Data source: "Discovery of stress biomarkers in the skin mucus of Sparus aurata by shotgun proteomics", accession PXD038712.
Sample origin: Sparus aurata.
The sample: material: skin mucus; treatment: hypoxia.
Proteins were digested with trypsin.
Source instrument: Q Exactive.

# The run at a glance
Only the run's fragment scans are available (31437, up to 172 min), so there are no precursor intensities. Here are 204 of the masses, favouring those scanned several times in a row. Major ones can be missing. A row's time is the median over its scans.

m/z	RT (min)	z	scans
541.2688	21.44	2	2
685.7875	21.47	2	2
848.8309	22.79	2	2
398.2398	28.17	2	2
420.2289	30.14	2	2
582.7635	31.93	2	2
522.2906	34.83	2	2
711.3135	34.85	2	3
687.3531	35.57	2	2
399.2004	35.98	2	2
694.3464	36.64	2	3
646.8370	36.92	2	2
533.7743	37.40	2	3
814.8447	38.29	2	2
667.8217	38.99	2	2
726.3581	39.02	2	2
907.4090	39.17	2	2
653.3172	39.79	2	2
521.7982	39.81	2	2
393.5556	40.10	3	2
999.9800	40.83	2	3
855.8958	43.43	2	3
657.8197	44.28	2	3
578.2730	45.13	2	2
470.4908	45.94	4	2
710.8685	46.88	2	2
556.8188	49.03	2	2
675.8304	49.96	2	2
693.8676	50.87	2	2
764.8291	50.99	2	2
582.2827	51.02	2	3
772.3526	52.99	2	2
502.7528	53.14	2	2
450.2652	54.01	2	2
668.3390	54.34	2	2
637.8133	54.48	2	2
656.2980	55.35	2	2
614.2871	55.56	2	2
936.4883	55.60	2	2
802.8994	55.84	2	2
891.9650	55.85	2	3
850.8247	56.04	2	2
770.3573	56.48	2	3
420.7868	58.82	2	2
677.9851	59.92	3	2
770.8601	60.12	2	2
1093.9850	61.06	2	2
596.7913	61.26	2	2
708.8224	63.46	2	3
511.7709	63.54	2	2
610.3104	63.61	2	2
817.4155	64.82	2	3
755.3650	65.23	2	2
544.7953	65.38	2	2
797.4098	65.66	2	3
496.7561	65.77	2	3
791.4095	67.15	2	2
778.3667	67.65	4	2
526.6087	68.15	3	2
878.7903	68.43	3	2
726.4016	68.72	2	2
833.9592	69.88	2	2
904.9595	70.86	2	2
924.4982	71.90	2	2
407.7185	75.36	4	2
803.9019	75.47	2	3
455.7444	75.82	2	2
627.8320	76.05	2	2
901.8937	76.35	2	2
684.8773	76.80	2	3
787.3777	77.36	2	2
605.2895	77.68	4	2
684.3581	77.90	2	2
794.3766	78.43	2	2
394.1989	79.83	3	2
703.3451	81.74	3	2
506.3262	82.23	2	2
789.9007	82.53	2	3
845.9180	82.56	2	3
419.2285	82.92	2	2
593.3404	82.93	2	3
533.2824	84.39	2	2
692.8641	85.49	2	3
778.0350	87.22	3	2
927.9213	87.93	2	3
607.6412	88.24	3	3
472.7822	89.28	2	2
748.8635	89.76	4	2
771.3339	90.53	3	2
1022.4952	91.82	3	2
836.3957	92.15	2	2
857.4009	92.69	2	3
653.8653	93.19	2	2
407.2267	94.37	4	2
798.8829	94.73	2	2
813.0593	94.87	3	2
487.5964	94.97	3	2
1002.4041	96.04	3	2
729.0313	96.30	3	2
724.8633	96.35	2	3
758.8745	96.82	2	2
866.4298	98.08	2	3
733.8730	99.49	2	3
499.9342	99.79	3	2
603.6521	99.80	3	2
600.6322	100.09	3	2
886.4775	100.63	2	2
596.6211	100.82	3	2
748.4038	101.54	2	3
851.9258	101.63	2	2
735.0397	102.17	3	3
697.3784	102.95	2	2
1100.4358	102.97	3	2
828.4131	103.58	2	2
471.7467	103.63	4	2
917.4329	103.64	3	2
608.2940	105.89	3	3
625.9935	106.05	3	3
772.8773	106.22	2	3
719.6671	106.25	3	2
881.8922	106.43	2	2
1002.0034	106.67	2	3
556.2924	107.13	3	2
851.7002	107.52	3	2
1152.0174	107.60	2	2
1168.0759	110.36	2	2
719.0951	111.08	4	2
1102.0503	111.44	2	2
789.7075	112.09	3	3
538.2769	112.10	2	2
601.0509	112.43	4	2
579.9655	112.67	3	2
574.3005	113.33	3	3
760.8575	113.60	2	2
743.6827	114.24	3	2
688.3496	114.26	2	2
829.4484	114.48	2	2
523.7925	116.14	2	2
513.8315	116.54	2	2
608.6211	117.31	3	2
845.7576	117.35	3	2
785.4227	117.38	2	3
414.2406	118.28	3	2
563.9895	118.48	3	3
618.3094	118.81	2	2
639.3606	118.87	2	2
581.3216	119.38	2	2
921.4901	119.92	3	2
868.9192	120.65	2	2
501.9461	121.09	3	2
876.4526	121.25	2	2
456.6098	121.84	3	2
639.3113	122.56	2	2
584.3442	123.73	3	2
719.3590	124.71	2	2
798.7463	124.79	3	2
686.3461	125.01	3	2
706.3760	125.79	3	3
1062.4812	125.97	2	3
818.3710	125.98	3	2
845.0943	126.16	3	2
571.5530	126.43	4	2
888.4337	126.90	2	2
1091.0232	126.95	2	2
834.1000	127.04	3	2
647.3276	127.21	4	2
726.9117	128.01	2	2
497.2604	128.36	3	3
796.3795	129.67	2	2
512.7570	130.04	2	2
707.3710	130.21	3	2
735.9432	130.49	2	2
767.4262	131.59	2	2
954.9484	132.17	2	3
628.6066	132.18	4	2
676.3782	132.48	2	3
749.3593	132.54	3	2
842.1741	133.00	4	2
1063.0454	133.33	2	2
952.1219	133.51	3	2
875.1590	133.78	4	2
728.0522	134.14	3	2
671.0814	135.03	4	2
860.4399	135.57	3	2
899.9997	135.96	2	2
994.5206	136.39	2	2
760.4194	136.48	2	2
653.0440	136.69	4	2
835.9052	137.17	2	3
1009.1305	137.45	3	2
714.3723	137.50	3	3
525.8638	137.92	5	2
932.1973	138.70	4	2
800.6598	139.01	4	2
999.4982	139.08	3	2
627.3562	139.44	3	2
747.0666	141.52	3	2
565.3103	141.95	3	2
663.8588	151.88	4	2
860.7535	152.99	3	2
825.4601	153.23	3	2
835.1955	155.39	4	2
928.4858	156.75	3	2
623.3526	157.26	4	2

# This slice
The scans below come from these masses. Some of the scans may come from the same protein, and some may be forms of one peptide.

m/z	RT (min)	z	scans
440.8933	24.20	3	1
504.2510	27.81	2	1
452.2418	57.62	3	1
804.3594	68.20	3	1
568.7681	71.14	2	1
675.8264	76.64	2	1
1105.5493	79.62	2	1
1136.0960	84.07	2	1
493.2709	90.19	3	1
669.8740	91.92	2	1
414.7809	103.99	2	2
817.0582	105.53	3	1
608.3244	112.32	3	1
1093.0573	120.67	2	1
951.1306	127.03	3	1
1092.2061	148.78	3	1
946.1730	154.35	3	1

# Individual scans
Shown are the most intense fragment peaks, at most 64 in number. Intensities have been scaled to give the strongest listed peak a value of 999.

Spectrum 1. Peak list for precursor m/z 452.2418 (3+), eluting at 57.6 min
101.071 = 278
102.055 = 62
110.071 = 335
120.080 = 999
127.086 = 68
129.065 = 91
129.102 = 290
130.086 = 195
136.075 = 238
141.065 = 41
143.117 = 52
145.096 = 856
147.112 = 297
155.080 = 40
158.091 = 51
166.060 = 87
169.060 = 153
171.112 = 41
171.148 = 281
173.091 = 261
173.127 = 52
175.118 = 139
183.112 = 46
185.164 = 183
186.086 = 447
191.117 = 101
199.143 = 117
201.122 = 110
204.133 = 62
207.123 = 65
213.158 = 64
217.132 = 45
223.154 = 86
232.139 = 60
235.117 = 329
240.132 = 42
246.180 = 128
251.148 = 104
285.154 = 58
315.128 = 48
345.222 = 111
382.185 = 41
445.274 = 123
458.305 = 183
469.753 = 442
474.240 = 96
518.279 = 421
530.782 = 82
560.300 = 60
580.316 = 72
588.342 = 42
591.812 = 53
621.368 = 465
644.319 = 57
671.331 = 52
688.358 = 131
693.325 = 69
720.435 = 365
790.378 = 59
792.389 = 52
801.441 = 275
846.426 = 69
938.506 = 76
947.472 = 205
Plausible peptides:
#1 TAFPHLQDAQVK, 99%
Protein: Exportin-1 (XPO1, A0A671VQ77)
Fragment ions: y(1) +K 147.112 | y(2) +V 246.180 | y(4) +AQ 445.274 | y(5) +D 560.300 | y(6) +Q 688.358 | y(7) +L 801.441 | y(8) +H 938.506 | y(8)++ 469.753 | y(9)++ +P 518.279 | y(10)++ +F 591.812 | b(2) +TA 173.091 | y(1)-H2O 129.102 | y(1)-NH3 130.086 | y(6)-NH3 671.331 | b(2)-H2O 155.080 | a(2) 145.096 | int. PH-CO 207.123 | int. HL-CO 223.154 | int. PH 235.117 | int. HL 251.148 | int. QDA 315.128 | int. FPH 382.185 | imm Q 101.071 | imm H 110.071 | imm F 120.080

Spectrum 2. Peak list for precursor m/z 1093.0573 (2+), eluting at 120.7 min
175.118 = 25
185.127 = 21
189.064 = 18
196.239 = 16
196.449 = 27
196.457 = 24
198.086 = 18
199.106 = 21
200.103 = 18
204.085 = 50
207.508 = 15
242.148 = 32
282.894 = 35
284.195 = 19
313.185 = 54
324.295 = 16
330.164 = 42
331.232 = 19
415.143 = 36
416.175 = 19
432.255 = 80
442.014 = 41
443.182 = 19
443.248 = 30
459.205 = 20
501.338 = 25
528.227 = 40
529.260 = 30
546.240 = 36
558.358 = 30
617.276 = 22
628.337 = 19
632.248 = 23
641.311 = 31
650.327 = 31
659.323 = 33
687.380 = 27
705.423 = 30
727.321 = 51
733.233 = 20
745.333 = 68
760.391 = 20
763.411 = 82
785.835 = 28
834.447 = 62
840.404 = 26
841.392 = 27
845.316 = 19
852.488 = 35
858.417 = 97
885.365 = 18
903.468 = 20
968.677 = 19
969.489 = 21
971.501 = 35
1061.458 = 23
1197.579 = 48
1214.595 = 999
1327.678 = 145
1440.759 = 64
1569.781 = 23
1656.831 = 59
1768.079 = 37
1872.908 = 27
Plausible peptides:
#1 IAQSESELIPEEVVNDSGLR, 99%
Protein: Unconventional myosin-VI (MYO6, A0A671USU8)
Fragment ions: y(1) +R 175.118 | y(4) +SGL 432.255 | y(7) +VND 760.391 | y(11) 1214.595 | y(12) +I 1327.678 | y(13) +L 1440.759 | y(15) +SE 1656.831 | y(17) +SE 1872.908 | b(2) +IA 185.127 | b(3) +Q 313.185 | b(5) +SE 529.260 | b(7) +SE 745.333 | b(8) +L 858.417 | b(9) +I 971.501 | b(7)-H2O 727.321 | b(8)-H2O 840.404 | b(8)-NH3 841.392 | int. AQ 200.103 | int. SEL 330.164 | int. AQSE 416.175 | int. SELI 443.248 | int. ESEL 459.205

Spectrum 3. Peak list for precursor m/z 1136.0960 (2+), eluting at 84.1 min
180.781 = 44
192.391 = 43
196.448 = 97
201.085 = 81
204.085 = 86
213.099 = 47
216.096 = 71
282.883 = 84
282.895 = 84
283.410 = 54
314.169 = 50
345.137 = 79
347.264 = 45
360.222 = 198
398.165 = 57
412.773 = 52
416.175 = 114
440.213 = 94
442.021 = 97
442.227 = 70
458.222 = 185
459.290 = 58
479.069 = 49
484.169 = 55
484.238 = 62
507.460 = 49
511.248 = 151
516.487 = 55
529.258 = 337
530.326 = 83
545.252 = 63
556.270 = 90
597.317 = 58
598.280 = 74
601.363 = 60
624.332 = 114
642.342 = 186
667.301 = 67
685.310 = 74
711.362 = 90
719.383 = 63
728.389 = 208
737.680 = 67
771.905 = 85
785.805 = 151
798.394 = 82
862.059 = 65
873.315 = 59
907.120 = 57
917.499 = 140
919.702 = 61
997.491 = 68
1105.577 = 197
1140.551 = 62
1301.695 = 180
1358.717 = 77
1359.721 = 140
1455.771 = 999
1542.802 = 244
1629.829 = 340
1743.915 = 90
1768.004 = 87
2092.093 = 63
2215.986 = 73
Plausible peptides:
#1 ALSGAELSSPGPVSTGTSAAAVAAAK, 85%
#2 anything else, 15%
Protein: Ubiquitin carboxyl-terminal hydrolase (USP10, A0A671XR58)
Fragment ions: y(4) 360.222 | y(5) +V 459.290 | y(6) +A 530.326 | y(7) +A 601.363 | y(11) 917.499 | y(13) +ST 1105.577 | y(15) +PV 1301.695 | y(16) +G 1358.717 | y(17) +P 1455.771 | y(17)++ 728.389 | y(18) +S 1542.802 | y(18)++ 771.905 | y(19) +S 1629.829 | b(6) 529.258 | b(7) +L 642.342 | y(17)-H2O++ 719.383 | b(6)-H2O 511.248 | b(7)-H2O 624.332 | b(8)-H2O 711.362 | b(9)-H2O 798.394 | int. AE 201.085 | int. SGA 216.096 | int. AEL 314.169 | int. SGAE 345.137 | int. PVSTG 442.227

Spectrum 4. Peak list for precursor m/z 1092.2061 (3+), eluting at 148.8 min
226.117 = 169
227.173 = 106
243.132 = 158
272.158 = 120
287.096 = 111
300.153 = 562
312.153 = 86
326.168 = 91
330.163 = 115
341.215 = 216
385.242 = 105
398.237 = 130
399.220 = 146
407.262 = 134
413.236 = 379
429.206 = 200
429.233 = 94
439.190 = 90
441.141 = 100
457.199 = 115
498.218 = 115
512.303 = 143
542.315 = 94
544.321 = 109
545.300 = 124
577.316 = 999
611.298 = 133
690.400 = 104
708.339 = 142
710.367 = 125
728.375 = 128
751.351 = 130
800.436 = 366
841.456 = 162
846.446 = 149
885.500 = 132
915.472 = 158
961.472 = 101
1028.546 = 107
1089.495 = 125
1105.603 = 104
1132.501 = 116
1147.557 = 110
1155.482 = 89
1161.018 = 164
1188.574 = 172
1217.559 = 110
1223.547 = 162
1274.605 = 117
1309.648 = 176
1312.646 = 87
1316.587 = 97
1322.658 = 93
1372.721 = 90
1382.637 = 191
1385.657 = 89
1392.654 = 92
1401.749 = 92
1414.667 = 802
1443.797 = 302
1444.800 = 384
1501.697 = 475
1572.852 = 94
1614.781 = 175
Plausible peptides:
#1 ADIIVSELLGSFGDNELSPEC(cam)LDGAQHFLK, 99%
Protein: Protein arginine N-methyltransferase 5 (PRMT5, A0A671X8J4)
Fragment ions: y(3) +FLK 407.262 | y(4) +H 544.321 | y(7) +GAQ 800.436 | y(9) +LD 1028.546 | y(10) +C(cam) 1188.574 | y(12) +PE 1414.667 | y(13) +S 1501.697 | y(13)++ 751.351 | y(14) +L 1614.781 | y(20)++ 1132.501 | y(21)++ +G 1161.018 | y(22)++ +L 1217.559 | b(3) +ADI 300.153 | b(4) +I 413.236 | b(5) +V 512.303 | b(7) +SE 728.375 | b(8) +L 841.456 | b(7)-H2O 710.367 | a(3) 272.158 | a(4) 385.242 | int. II 227.173 | int. EL 243.132 | int. SEL-H2O 312.153 | int. SEL 330.163 | int. IVSE 429.233
Another precursor seems to contribute: GGGDGIVSWGLADDEDMTLTHWNGMIFGPPK/3 at m/z 1091.84, with b(4) 287.096 | y(3) 341.215 | y(4) 398.237 | b(6) 457.199 | y(5) 545.300 | y(8) 846.446

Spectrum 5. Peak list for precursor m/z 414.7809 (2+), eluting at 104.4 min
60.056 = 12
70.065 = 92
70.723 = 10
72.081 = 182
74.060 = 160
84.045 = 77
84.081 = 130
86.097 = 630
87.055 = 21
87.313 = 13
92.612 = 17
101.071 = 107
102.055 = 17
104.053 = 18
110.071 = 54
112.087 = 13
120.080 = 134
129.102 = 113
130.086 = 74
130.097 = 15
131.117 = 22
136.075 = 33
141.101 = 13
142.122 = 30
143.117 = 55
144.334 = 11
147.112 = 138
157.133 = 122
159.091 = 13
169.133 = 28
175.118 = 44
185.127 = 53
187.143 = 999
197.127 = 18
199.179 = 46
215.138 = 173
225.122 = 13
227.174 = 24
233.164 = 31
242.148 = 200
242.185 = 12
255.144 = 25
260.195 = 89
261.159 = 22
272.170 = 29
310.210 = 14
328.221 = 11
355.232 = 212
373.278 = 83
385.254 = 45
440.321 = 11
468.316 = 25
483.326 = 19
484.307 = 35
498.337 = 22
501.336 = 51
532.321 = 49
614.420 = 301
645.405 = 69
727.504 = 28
Plausible peptides:
#1 TLLQLLK, 99%
Protein: Hypoxanthine phosphoribosyltransferase (HPRT1, A0A671X0N9)
Fragment ions: y(1) +K 147.112 | y(2) +L 260.195 | y(3) +L 373.278 | y(4) +Q 501.336 | y(5) +L 614.420 | y(6) +L 727.504 | b(2) +TL 215.138 | b(3) +L 328.221 | y(1)-H2O 129.102 | y(1)-NH3 130.086 | y(2)-H2O 242.185 | y(4)-H2O 483.326 | y(4)-NH3 484.307 | b(2)-H2O 197.127 | b(3)-H2O 310.210 | a(1) 74.060 | a(2) 187.143 | int. LL-CO 199.179 | int. LL 227.174 | int. LQ 242.148 | int. LLQ 355.232 | int. LLQL 468.316 | imm Q-NH3 84.045 | imm K-NH3 84.081 | imm L/I 86.097 | imm Q 101.071

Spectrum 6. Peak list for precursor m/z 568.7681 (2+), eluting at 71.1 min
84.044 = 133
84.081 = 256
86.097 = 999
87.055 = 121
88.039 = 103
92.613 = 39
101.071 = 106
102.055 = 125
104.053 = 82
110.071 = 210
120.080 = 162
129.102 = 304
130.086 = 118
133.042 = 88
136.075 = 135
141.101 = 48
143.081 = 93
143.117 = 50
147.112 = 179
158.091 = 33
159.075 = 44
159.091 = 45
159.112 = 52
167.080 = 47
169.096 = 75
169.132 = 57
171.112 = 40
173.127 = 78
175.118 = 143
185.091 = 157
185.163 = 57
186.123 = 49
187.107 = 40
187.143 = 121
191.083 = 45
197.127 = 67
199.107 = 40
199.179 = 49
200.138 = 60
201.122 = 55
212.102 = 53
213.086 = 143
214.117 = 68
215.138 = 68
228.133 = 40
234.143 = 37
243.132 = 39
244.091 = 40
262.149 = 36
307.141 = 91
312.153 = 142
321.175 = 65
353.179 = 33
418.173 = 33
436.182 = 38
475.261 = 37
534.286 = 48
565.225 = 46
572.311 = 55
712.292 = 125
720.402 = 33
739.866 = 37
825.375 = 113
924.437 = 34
Plausible peptides:
#1 DPVLFEEC(cam)K, 99%
Protein: COX assembly mitochondrial protein (cmc1, A0A671XBL0)
Fragment ions: y(1) +K 147.112 | y(2) +C(cam) 307.141 | y(3) +E 436.182 | y(4) +E 565.225 | y(5) +F 712.292 | y(6) +L 825.375 | y(7) +V 924.437 | b(2) +DP 213.086 | b(3) +V 312.153 | y(1)-H2O 129.102 | y(1)-NH3 130.086 | y(3)-H2O 418.173 | a(1) 88.039 | a(2) 185.091 | int. PV-CO 169.132 | int. PV 197.127 | imm E-H2O 84.044 | imm K-NH3 84.081 | imm L/I 86.097 | imm E 102.055 | imm F 120.080 | imm C(cam) 133.042

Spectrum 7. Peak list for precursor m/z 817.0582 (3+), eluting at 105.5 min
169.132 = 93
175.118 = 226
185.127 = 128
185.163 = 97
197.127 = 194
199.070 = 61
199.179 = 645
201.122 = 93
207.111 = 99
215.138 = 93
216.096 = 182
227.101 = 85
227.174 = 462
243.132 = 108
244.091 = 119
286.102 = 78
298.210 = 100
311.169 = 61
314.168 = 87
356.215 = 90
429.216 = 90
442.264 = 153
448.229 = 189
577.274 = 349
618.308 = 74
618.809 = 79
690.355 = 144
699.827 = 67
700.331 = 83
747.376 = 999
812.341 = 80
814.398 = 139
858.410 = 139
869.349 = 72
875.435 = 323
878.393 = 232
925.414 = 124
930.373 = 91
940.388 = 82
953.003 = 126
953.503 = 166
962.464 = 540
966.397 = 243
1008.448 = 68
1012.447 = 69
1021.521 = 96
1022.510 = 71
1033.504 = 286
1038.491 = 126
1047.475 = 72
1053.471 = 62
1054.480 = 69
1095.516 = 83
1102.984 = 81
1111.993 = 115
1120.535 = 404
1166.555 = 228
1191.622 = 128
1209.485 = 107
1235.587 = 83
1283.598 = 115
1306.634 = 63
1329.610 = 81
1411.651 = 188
Plausible peptides:
#1 ILEAC(cam)GGHSIGAYSASQGIEC(cam)IR, 99%
Protein: alanine transaminase (B6A7X7)
Fragment ions: y(1) +R 175.118 | y(3) +C(cam)I 448.229 | y(4) +E 577.274 | y(5) +I 690.355 | y(6) +G 747.376 | y(7) +Q 875.435 | y(8) +S 962.464 | y(9) +A 1033.504 | y(10) +S 1120.535 | y(11) +Y 1283.598 | y(13) +GA 1411.651 | y(20)++ 1047.475 | y(21)++ +E 1111.993 | b(2) +IL 227.174 | b(3) +E 356.215 | b(9) 925.414 | b(10) +I 1038.491 | b(11) +G 1095.516 | b(12) +A 1166.555 | b(13) +Y 1329.610 | y(7)-NH3 858.410 | y(7)-H2O++ 429.216 | y(21)-H2O++ 1102.984 | b(14)-H2O++ 699.827 | a(2) 199.179 | int. SI 201.122 | int. LE-CO 215.138 | int. SQ 216.096 | int. LE 243.132 | int. LEA 314.168 | b(14)-H2O++ isotope 700.331

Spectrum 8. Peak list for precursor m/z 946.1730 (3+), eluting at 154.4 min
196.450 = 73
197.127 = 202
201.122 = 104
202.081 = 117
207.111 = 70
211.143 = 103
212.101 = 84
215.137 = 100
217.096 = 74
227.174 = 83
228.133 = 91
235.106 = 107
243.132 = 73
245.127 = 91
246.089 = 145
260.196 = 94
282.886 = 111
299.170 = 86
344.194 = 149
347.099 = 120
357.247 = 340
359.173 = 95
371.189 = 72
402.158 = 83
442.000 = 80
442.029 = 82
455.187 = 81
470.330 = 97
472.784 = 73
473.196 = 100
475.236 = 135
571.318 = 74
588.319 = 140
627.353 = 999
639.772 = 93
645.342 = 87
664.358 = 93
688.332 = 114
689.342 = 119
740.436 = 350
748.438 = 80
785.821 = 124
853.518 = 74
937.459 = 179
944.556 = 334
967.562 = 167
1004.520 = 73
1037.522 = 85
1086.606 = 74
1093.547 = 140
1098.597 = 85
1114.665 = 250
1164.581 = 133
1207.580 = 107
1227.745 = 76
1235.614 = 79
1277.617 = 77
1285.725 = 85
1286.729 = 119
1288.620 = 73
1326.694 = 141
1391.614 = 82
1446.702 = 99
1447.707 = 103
Plausible peptides:
#1 NSEAALAQELNFSAYLGLPVFMIPLK, 90%
Protein: Protein arginine N-methyltransferase 5 (PRMT5, A0A671X8J4)
Fragment ions: y(2) +LK 260.196 | y(3) +P 357.247 | y(4) +I 470.330 | y(6) +FM 748.438 | y(8) +PV 944.556 | y(8)++ 472.784 | y(10) +GL 1114.665 | y(11) +L 1227.745 | b(2) +NS 202.081 | b(4) +EA 402.158 | b(5) +A 473.196 | b(12) 1288.620 | b(5)-H2O 455.187 | int. PVF 344.194 | int. QEL 371.189 | int. PVFM 475.236 | int. PVFMI 588.319

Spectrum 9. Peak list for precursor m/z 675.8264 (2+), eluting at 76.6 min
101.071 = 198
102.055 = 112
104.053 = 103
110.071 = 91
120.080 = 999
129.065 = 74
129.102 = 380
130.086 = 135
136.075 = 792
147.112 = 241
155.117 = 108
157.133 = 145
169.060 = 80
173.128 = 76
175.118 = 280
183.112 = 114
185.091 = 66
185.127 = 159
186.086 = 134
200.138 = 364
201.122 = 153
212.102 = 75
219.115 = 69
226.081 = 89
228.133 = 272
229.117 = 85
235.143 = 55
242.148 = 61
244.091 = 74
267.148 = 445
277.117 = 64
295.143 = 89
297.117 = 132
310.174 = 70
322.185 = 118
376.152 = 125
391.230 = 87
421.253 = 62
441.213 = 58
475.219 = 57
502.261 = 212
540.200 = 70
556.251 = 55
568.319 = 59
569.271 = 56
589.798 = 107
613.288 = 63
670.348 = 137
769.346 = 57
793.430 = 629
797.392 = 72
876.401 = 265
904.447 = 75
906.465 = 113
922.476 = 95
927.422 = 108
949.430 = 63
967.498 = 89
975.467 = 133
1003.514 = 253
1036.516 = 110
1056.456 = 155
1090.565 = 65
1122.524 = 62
Plausible peptides:
#1 EGQNEPQFVFR, 99%
Protein: Phosphatidylinositol 4-phosphate 3-kinase C2 domain-containing subunit alpha (PIK3C2A, A0A671YHS2)
Fragment ions: y(1) +R 175.118 | y(2) +F 322.185 | y(3) +V 421.253 | y(4) +F 568.319 | y(6) +PQ 793.430 | y(7) +E 922.476 | y(8) +N 1036.516 | b(2)-H2O 169.060 | b(3)-H2O 297.117 | b(5)-H2O 540.200 | a(1) 102.055 | imm Q 101.071 | imm F 120.080
Another precursor seems to contribute: FFEGTAEQMYK/2 at m/z 675.81, with y(1) 147.112 | b(2) 295.143 | y(2) 310.174 | y(3) 441.213 | y(4) 569.271 | y(6) 769.346 | y(8) 927.422 | y(9) 1056.456

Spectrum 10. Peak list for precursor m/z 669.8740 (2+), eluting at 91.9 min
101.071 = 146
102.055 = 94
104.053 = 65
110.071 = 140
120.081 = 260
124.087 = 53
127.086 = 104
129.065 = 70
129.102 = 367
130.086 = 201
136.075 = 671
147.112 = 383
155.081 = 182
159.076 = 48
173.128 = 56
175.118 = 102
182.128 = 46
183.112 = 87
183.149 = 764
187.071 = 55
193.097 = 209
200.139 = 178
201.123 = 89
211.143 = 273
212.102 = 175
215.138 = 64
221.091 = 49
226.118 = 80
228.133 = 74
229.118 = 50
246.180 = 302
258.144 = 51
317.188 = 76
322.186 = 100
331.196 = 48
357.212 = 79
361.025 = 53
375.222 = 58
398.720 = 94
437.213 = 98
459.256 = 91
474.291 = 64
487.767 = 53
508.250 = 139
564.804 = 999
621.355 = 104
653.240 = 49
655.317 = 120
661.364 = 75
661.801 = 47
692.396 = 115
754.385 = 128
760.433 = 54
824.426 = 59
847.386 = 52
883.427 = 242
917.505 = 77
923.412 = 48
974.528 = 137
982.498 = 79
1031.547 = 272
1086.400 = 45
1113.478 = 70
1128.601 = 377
Plausible peptides:
#1 PLPGGPQAFVEVK, 99%
Protein: Ubiquitin carboxyl-terminal hydrolase (USP10, A0A671XR58)
Fragment ions: y(1) +K 147.112 | y(2) +V 246.180 | y(3) +E 375.222 | y(4) +V 474.291 | y(5) +F 621.355 | y(6) +A 692.396 | y(8) +PQ 917.505 | y(8)++ 459.256 | y(9) +G 974.528 | y(9)++ 487.767 | y(10) +G 1031.547 | y(11) +P 1128.601 | y(11)++ 564.804 | b(2) +PL 211.143 | y(1)-H2O 129.102 | y(1)-NH3 130.086 | y(3)-H2O 357.212 | a(2) 183.149 | prec-NH3++ 661.364 | int. PG-CO 127.086 | int. PG 155.081 | int. VE-CO 201.123 | int. PGG 212.102 | int. PQ 226.118 | int. VE 229.118 | int. PGGPQ 437.213 | int. PGGPQA 508.250 | imm Q 101.071 | imm E 102.055 | imm F 120.081

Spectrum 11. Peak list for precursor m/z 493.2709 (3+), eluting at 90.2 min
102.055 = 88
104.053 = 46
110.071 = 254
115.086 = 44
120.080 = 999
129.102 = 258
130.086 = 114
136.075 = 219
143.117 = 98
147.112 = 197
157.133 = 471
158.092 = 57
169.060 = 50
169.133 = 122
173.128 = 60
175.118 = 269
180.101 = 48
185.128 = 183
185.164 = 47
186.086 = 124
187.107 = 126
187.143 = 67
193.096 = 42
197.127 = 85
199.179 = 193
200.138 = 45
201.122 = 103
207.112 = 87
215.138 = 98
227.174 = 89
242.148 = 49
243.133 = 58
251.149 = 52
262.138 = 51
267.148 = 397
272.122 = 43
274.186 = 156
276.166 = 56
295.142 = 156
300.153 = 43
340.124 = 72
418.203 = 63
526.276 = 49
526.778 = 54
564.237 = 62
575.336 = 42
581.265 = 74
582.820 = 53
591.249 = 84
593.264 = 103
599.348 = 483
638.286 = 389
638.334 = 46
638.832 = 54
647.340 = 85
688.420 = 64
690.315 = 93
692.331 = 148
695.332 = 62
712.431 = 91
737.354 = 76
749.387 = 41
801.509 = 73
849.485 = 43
Plausible peptides:
#1 ALELSDHLPVEVR, 99%
Protein: Deoxyribonuclease-1-like 1 (LOC115584983, A0A671YRT1)
Fragment ions: y(1) +R 175.118 | y(2) +V 274.186 | y(5) +PVE 599.348 | y(6) +L 712.431 | y(7) +H 849.485 | y(9)++ +SD 526.276 | y(10)++ +L 582.820 | y(11)++ +E 647.340 | b(2) +AL 185.128 | y(1)-NH3 158.092 | y(11)-H2O++ 638.334 | y(11)-NH3++ 638.832 | a(2) 157.133 | int. SDH 340.124 | imm E 102.055 | imm H 110.071 | y(9)++ isotope 526.778

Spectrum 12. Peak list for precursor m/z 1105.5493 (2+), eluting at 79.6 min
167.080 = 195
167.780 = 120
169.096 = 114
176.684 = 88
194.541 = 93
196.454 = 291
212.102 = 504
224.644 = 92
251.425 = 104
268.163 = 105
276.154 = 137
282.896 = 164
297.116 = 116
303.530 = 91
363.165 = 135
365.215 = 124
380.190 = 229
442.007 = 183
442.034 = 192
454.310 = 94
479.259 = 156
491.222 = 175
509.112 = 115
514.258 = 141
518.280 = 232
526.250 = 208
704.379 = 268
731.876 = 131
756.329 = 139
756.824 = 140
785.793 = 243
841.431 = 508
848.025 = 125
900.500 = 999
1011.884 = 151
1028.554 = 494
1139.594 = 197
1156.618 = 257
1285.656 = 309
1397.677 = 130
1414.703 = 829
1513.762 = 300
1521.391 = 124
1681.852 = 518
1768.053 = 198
Plausible peptides:
#1 STEPNPAVEEQGAPVSVELEK, 99%
Protein: Interleukin 16 (IL16, A0A671TQB0)
Fragment ions: y(2) +EK 276.154 | y(4) +EL 518.280 | y(6) +SV 704.379 | y(8) +PV 900.500 | y(10) +GA 1028.554 | y(11) +Q 1156.618 | y(12) +E 1285.656 | y(13) +E 1414.703 | y(14) +V 1513.762 | y(16) +PA 1681.852 | y(16)++ 841.431 | y(11)-NH3 1139.594 | y(13)-NH3 1397.677 | int. PA 169.096 | int. PN 212.102 | int. PAV 268.163 | int. PNPA 380.190 | int. PNPAV 479.259 | int. PAVEE 526.250

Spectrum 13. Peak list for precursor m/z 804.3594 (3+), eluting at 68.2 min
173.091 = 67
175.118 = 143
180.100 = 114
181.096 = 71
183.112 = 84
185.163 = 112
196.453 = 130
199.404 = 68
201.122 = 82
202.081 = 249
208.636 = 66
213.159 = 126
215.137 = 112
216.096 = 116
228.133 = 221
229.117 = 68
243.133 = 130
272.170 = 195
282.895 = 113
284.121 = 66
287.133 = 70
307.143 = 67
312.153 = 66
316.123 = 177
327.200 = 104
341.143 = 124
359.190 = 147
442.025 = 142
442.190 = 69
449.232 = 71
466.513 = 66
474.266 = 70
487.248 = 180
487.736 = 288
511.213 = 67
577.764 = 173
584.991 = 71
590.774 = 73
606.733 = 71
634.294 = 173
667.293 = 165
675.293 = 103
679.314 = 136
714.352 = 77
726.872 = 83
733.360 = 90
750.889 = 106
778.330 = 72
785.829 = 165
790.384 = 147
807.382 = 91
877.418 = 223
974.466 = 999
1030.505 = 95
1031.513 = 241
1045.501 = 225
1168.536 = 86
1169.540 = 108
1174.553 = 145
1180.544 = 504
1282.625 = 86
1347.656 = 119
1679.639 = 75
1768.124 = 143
Plausible peptides:
#1 TANSFSTSPENTEAPSGVC(cam)AEVR, 90%
Protein: APG16-like 1 (ATG16L1, A0A671TKW2)
Fragment ions: y(1) +R 175.118 | y(4) +AEV 474.266 | y(5) +C(cam) 634.294 | y(6) +V 733.360 | y(7) +G 790.384 | y(8) +S 877.418 | y(9) +P 974.466 | y(9)++ 487.736 | y(10) +A 1045.501 | y(11) +E 1174.553 | b(2) +TA 173.091 | b(3) +N 287.133 | b(8)-H2O 778.330 | int. PEN 341.143 | int. PENT 442.190
Another precursor seems to contribute: NSNLPEFGDSVSAGSK/2 at m/z 804.88, with b(2) 202.081 | b(3) 316.123 | y(5) 449.232 | y(9) 807.382 | y(12) 1180.544

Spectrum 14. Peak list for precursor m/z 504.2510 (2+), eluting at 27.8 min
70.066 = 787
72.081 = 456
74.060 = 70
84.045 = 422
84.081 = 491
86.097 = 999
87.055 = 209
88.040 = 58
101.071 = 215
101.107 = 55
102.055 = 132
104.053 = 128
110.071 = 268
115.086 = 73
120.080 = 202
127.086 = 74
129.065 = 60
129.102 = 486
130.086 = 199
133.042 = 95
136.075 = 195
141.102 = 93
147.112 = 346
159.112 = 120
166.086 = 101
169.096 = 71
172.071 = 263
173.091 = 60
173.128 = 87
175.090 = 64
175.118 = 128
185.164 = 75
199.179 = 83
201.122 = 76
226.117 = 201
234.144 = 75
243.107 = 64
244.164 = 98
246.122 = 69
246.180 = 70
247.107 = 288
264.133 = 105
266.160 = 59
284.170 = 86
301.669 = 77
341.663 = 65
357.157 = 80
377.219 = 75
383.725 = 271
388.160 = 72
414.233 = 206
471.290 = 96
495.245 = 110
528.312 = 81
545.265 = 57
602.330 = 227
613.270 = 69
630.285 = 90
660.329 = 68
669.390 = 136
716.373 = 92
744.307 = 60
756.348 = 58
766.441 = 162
Plausible peptides:
#1 QYNPQMVK, 99%
Protein: Hypoxanthine phosphoribosyltransferase (HPRT1, A0A671X0N9)
Fragment ions: y(1) +K 147.112 | y(2) +V 246.180 | y(3) +M 377.219 | y(5) +PQ 602.330 | y(5)++ 301.669 | y(6) +N 716.373 | y(1)-H2O 129.102 | y(1)-NH3 130.086 | b(3)-H2O 388.160 | b(5)-H2O 613.270 | b(6)-H2O 744.307 | a(1) 101.071 | a(2) 264.133 | prec-H2O++ 495.245 | int. PQM 357.157 | imm P 70.066 | imm V 72.081 | imm Q-NH3 84.045 | imm K-NH3 84.081 | imm N 87.055 | imm K 101.107 | imm M 104.053 | imm Y 136.075

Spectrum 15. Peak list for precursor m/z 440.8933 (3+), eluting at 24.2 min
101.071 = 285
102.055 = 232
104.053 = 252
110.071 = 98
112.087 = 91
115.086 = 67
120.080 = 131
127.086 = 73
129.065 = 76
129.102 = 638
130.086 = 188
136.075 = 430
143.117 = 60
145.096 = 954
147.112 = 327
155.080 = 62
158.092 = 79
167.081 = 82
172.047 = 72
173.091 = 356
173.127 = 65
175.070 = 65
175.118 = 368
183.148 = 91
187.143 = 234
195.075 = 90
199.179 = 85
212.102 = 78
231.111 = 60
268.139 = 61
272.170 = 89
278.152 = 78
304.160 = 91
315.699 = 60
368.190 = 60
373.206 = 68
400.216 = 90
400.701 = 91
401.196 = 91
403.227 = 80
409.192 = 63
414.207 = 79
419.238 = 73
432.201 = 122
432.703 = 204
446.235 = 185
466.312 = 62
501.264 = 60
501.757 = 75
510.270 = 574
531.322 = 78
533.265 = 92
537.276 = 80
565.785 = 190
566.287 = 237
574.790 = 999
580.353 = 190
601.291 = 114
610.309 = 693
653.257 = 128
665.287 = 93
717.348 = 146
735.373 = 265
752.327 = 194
Plausible peptides:
#1 TAEQRPTGGFTR, 99%
Protein: Interleukin 16 (IL16, A0A671TQB0)
Fragment ions: y(1) +R 175.118 | y(5) 537.276 | y(7) +PT 735.373 | y(7)++ 368.190 | y(9)++ +QR 510.270 | y(10)++ +E 574.790 | y(11)++ +A 610.309 | b(2) +TA 173.091 | y(1)-NH3 158.092 | y(9)-H2O++ 501.264 | y(9)-NH3++ 501.757 | y(10)-H2O++ 565.785 | b(2)-H2O 155.080 | a(2) 145.096 | int. EQR 414.207 | imm Q 101.071 | imm E 102.055 | imm R-NH3 112.087 | imm F 120.080 | y(10)-H2O++ isotope 566.287

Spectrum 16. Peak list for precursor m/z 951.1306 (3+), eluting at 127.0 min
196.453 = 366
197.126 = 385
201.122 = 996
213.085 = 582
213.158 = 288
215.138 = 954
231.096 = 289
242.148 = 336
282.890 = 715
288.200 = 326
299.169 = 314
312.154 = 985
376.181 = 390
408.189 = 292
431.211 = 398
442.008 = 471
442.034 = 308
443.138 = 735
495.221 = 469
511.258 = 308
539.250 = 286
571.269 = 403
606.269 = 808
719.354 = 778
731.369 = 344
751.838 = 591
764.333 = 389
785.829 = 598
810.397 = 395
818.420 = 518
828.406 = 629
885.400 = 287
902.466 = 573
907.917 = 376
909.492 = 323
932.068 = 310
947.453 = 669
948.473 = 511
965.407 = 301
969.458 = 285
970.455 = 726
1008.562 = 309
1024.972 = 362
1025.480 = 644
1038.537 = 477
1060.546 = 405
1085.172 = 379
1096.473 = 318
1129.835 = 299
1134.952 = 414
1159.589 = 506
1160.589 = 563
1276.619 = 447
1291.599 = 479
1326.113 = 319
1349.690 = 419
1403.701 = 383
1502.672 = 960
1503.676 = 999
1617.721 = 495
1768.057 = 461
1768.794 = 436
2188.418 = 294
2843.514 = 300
Plausible peptides:
#1 ELADAAKEPLPVDPDDDIEVLTEDGGK, 90%
Protein: APG16-like 1 (ATG16L1, A0A671TKW2)
Fragment ions: y(4) 376.181 | y(6) +TE 606.269 | y(7) +L 719.354 | y(8) +V 818.420 | y(9) +E 947.453 | y(10) +I 1060.546 | y(14) 1502.672 | y(14)++ 751.838 | y(15) +D 1617.721 | b(6) 571.269 | b(8) +KE 828.406 | b(10) +PL 1038.537 | b(13) +PVD 1349.690 | b(8)-H2O 810.397 | b(10)-NH3++ 511.258 | a(2) 215.138 | int. PVD 312.154 | int. DPDD 443.138 | y(14) isotope 1503.676

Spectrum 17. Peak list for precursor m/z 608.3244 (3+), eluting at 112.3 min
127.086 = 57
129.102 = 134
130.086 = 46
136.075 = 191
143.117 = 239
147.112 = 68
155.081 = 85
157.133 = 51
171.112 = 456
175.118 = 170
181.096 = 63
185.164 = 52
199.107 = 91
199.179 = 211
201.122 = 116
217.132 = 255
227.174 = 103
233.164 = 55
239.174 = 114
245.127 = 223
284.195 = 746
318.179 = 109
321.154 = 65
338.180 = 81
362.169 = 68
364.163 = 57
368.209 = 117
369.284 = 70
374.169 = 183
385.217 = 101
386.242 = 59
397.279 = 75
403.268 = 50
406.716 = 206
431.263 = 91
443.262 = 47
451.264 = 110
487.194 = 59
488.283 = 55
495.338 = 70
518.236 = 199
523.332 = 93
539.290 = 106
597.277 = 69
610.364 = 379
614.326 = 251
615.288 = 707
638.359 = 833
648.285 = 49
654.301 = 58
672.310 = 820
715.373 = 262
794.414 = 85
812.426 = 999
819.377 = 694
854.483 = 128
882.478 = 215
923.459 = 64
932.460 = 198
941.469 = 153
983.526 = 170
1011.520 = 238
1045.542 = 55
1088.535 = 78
Plausible peptides:
#1 DIRPGVPFEPTYIYR, 90%
Protein: Ubiquitin carboxyl-terminal hydrolase (USP10, A0A671XR58)
Fragment ions: y(1) +R 175.118 | y(2) +Y 338.180 | y(3) +I 451.264 | y(4) +Y 614.326 | y(5) +T 715.373 | y(6) +P 812.426 | y(6)++ 406.716 | y(7) +E 941.469 | y(8) +F 1088.535 | b(3) +DIR 385.217 | b(5) +PG 539.290 | b(6) +V 638.359 | b(7)++ +P 368.209 | b(8) +F 882.478 | b(9) +E 1011.520 | y(2)-NH3 321.154 | y(6)-H2O 794.414 | y(7)-H2O 923.459 | a(2) 201.122 | a(6) 610.364 | a(8) 854.483 | a(9) 983.526 | int. PTY 362.169 | int. PFE 374.169 | imm Y 136.075

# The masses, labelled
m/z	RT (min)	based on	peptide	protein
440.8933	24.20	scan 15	TAEQRPTGGFTR	IL16
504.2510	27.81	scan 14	QYNPQMVK	HPRT1
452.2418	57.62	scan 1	TAFPHLQDAQVK	XPO1
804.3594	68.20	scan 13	TANSFSTSPENTEAPSGVC(cam)AEVR	ATG16L1
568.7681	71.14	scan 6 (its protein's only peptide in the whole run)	DPVLFEEC(cam)K	cmc1 (rests on one peptide)
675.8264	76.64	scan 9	EGQNEPQFVFR	PIK3C2A
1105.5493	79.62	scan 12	STEPNPAVEEQGAPVSVELEK	IL16
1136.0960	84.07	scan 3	ALSGAELSSPGPVSTGTSAAAVAAAK	USP10
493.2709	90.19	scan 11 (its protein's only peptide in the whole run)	ALELSDHLPVEVR	Deoxyribonuclease-1-like 1 (A0A671YRT1) (rests on one peptide)
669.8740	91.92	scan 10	PLPGGPQAFVEVK	USP10
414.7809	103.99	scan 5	TLLQLLK	HPRT1
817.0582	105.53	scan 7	ILEAC(cam)GGHSIGAYSASQGIEC(cam)IR	alanine transaminase (B6A7X7)
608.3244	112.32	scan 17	DIRPGVPFEPTYIYR	USP10
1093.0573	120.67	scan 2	IAQSESELIPEEVVNDSGLR	MYO6
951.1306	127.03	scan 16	ELADAAKEPLPVDPDDDIEVLTEDGGK	ATG16L1
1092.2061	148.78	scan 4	ADIIVSELLGSFGDNELSPEC(cam)LDGAQHFLK	PRMT5
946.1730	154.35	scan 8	NSEAALAQELNFSAYLGLPVFMIPLK	PRMT5

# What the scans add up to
- Scans 3, 10 and 17: 3 peptides of Ubiquitin carboxyl-terminal hydrolase (USP10, A0A671XR58). These scans cover residues 209-234, 415-427 and 562-576 of its 869 residues.
- Scans 4 and 8: 2 peptides of Protein arginine N-methyltransferase 5 (PRMT5, A0A671X8J4). These scans cover residues 98-123 and 425-454 of its 632 residues.
- Scans 5 and 14: 2 peptides of Hypoxanthine phosphoribosyltransferase (HPRT1, A0A671X0N9). These scans cover residues 147-161 of its 220 residues.
- Scans 12 and 15: 2 peptides of Interleukin 16 (IL16, A0A671TQB0). These scans cover residues 1028-1039 and 1486-1506 of its 1590 residues.
- Scans 13 and 16: 2 peptides of APG16-like 1 (ATG16L1, A0A671TKW2). These scans cover residues 220-246 and 301-323 of its 621 residues.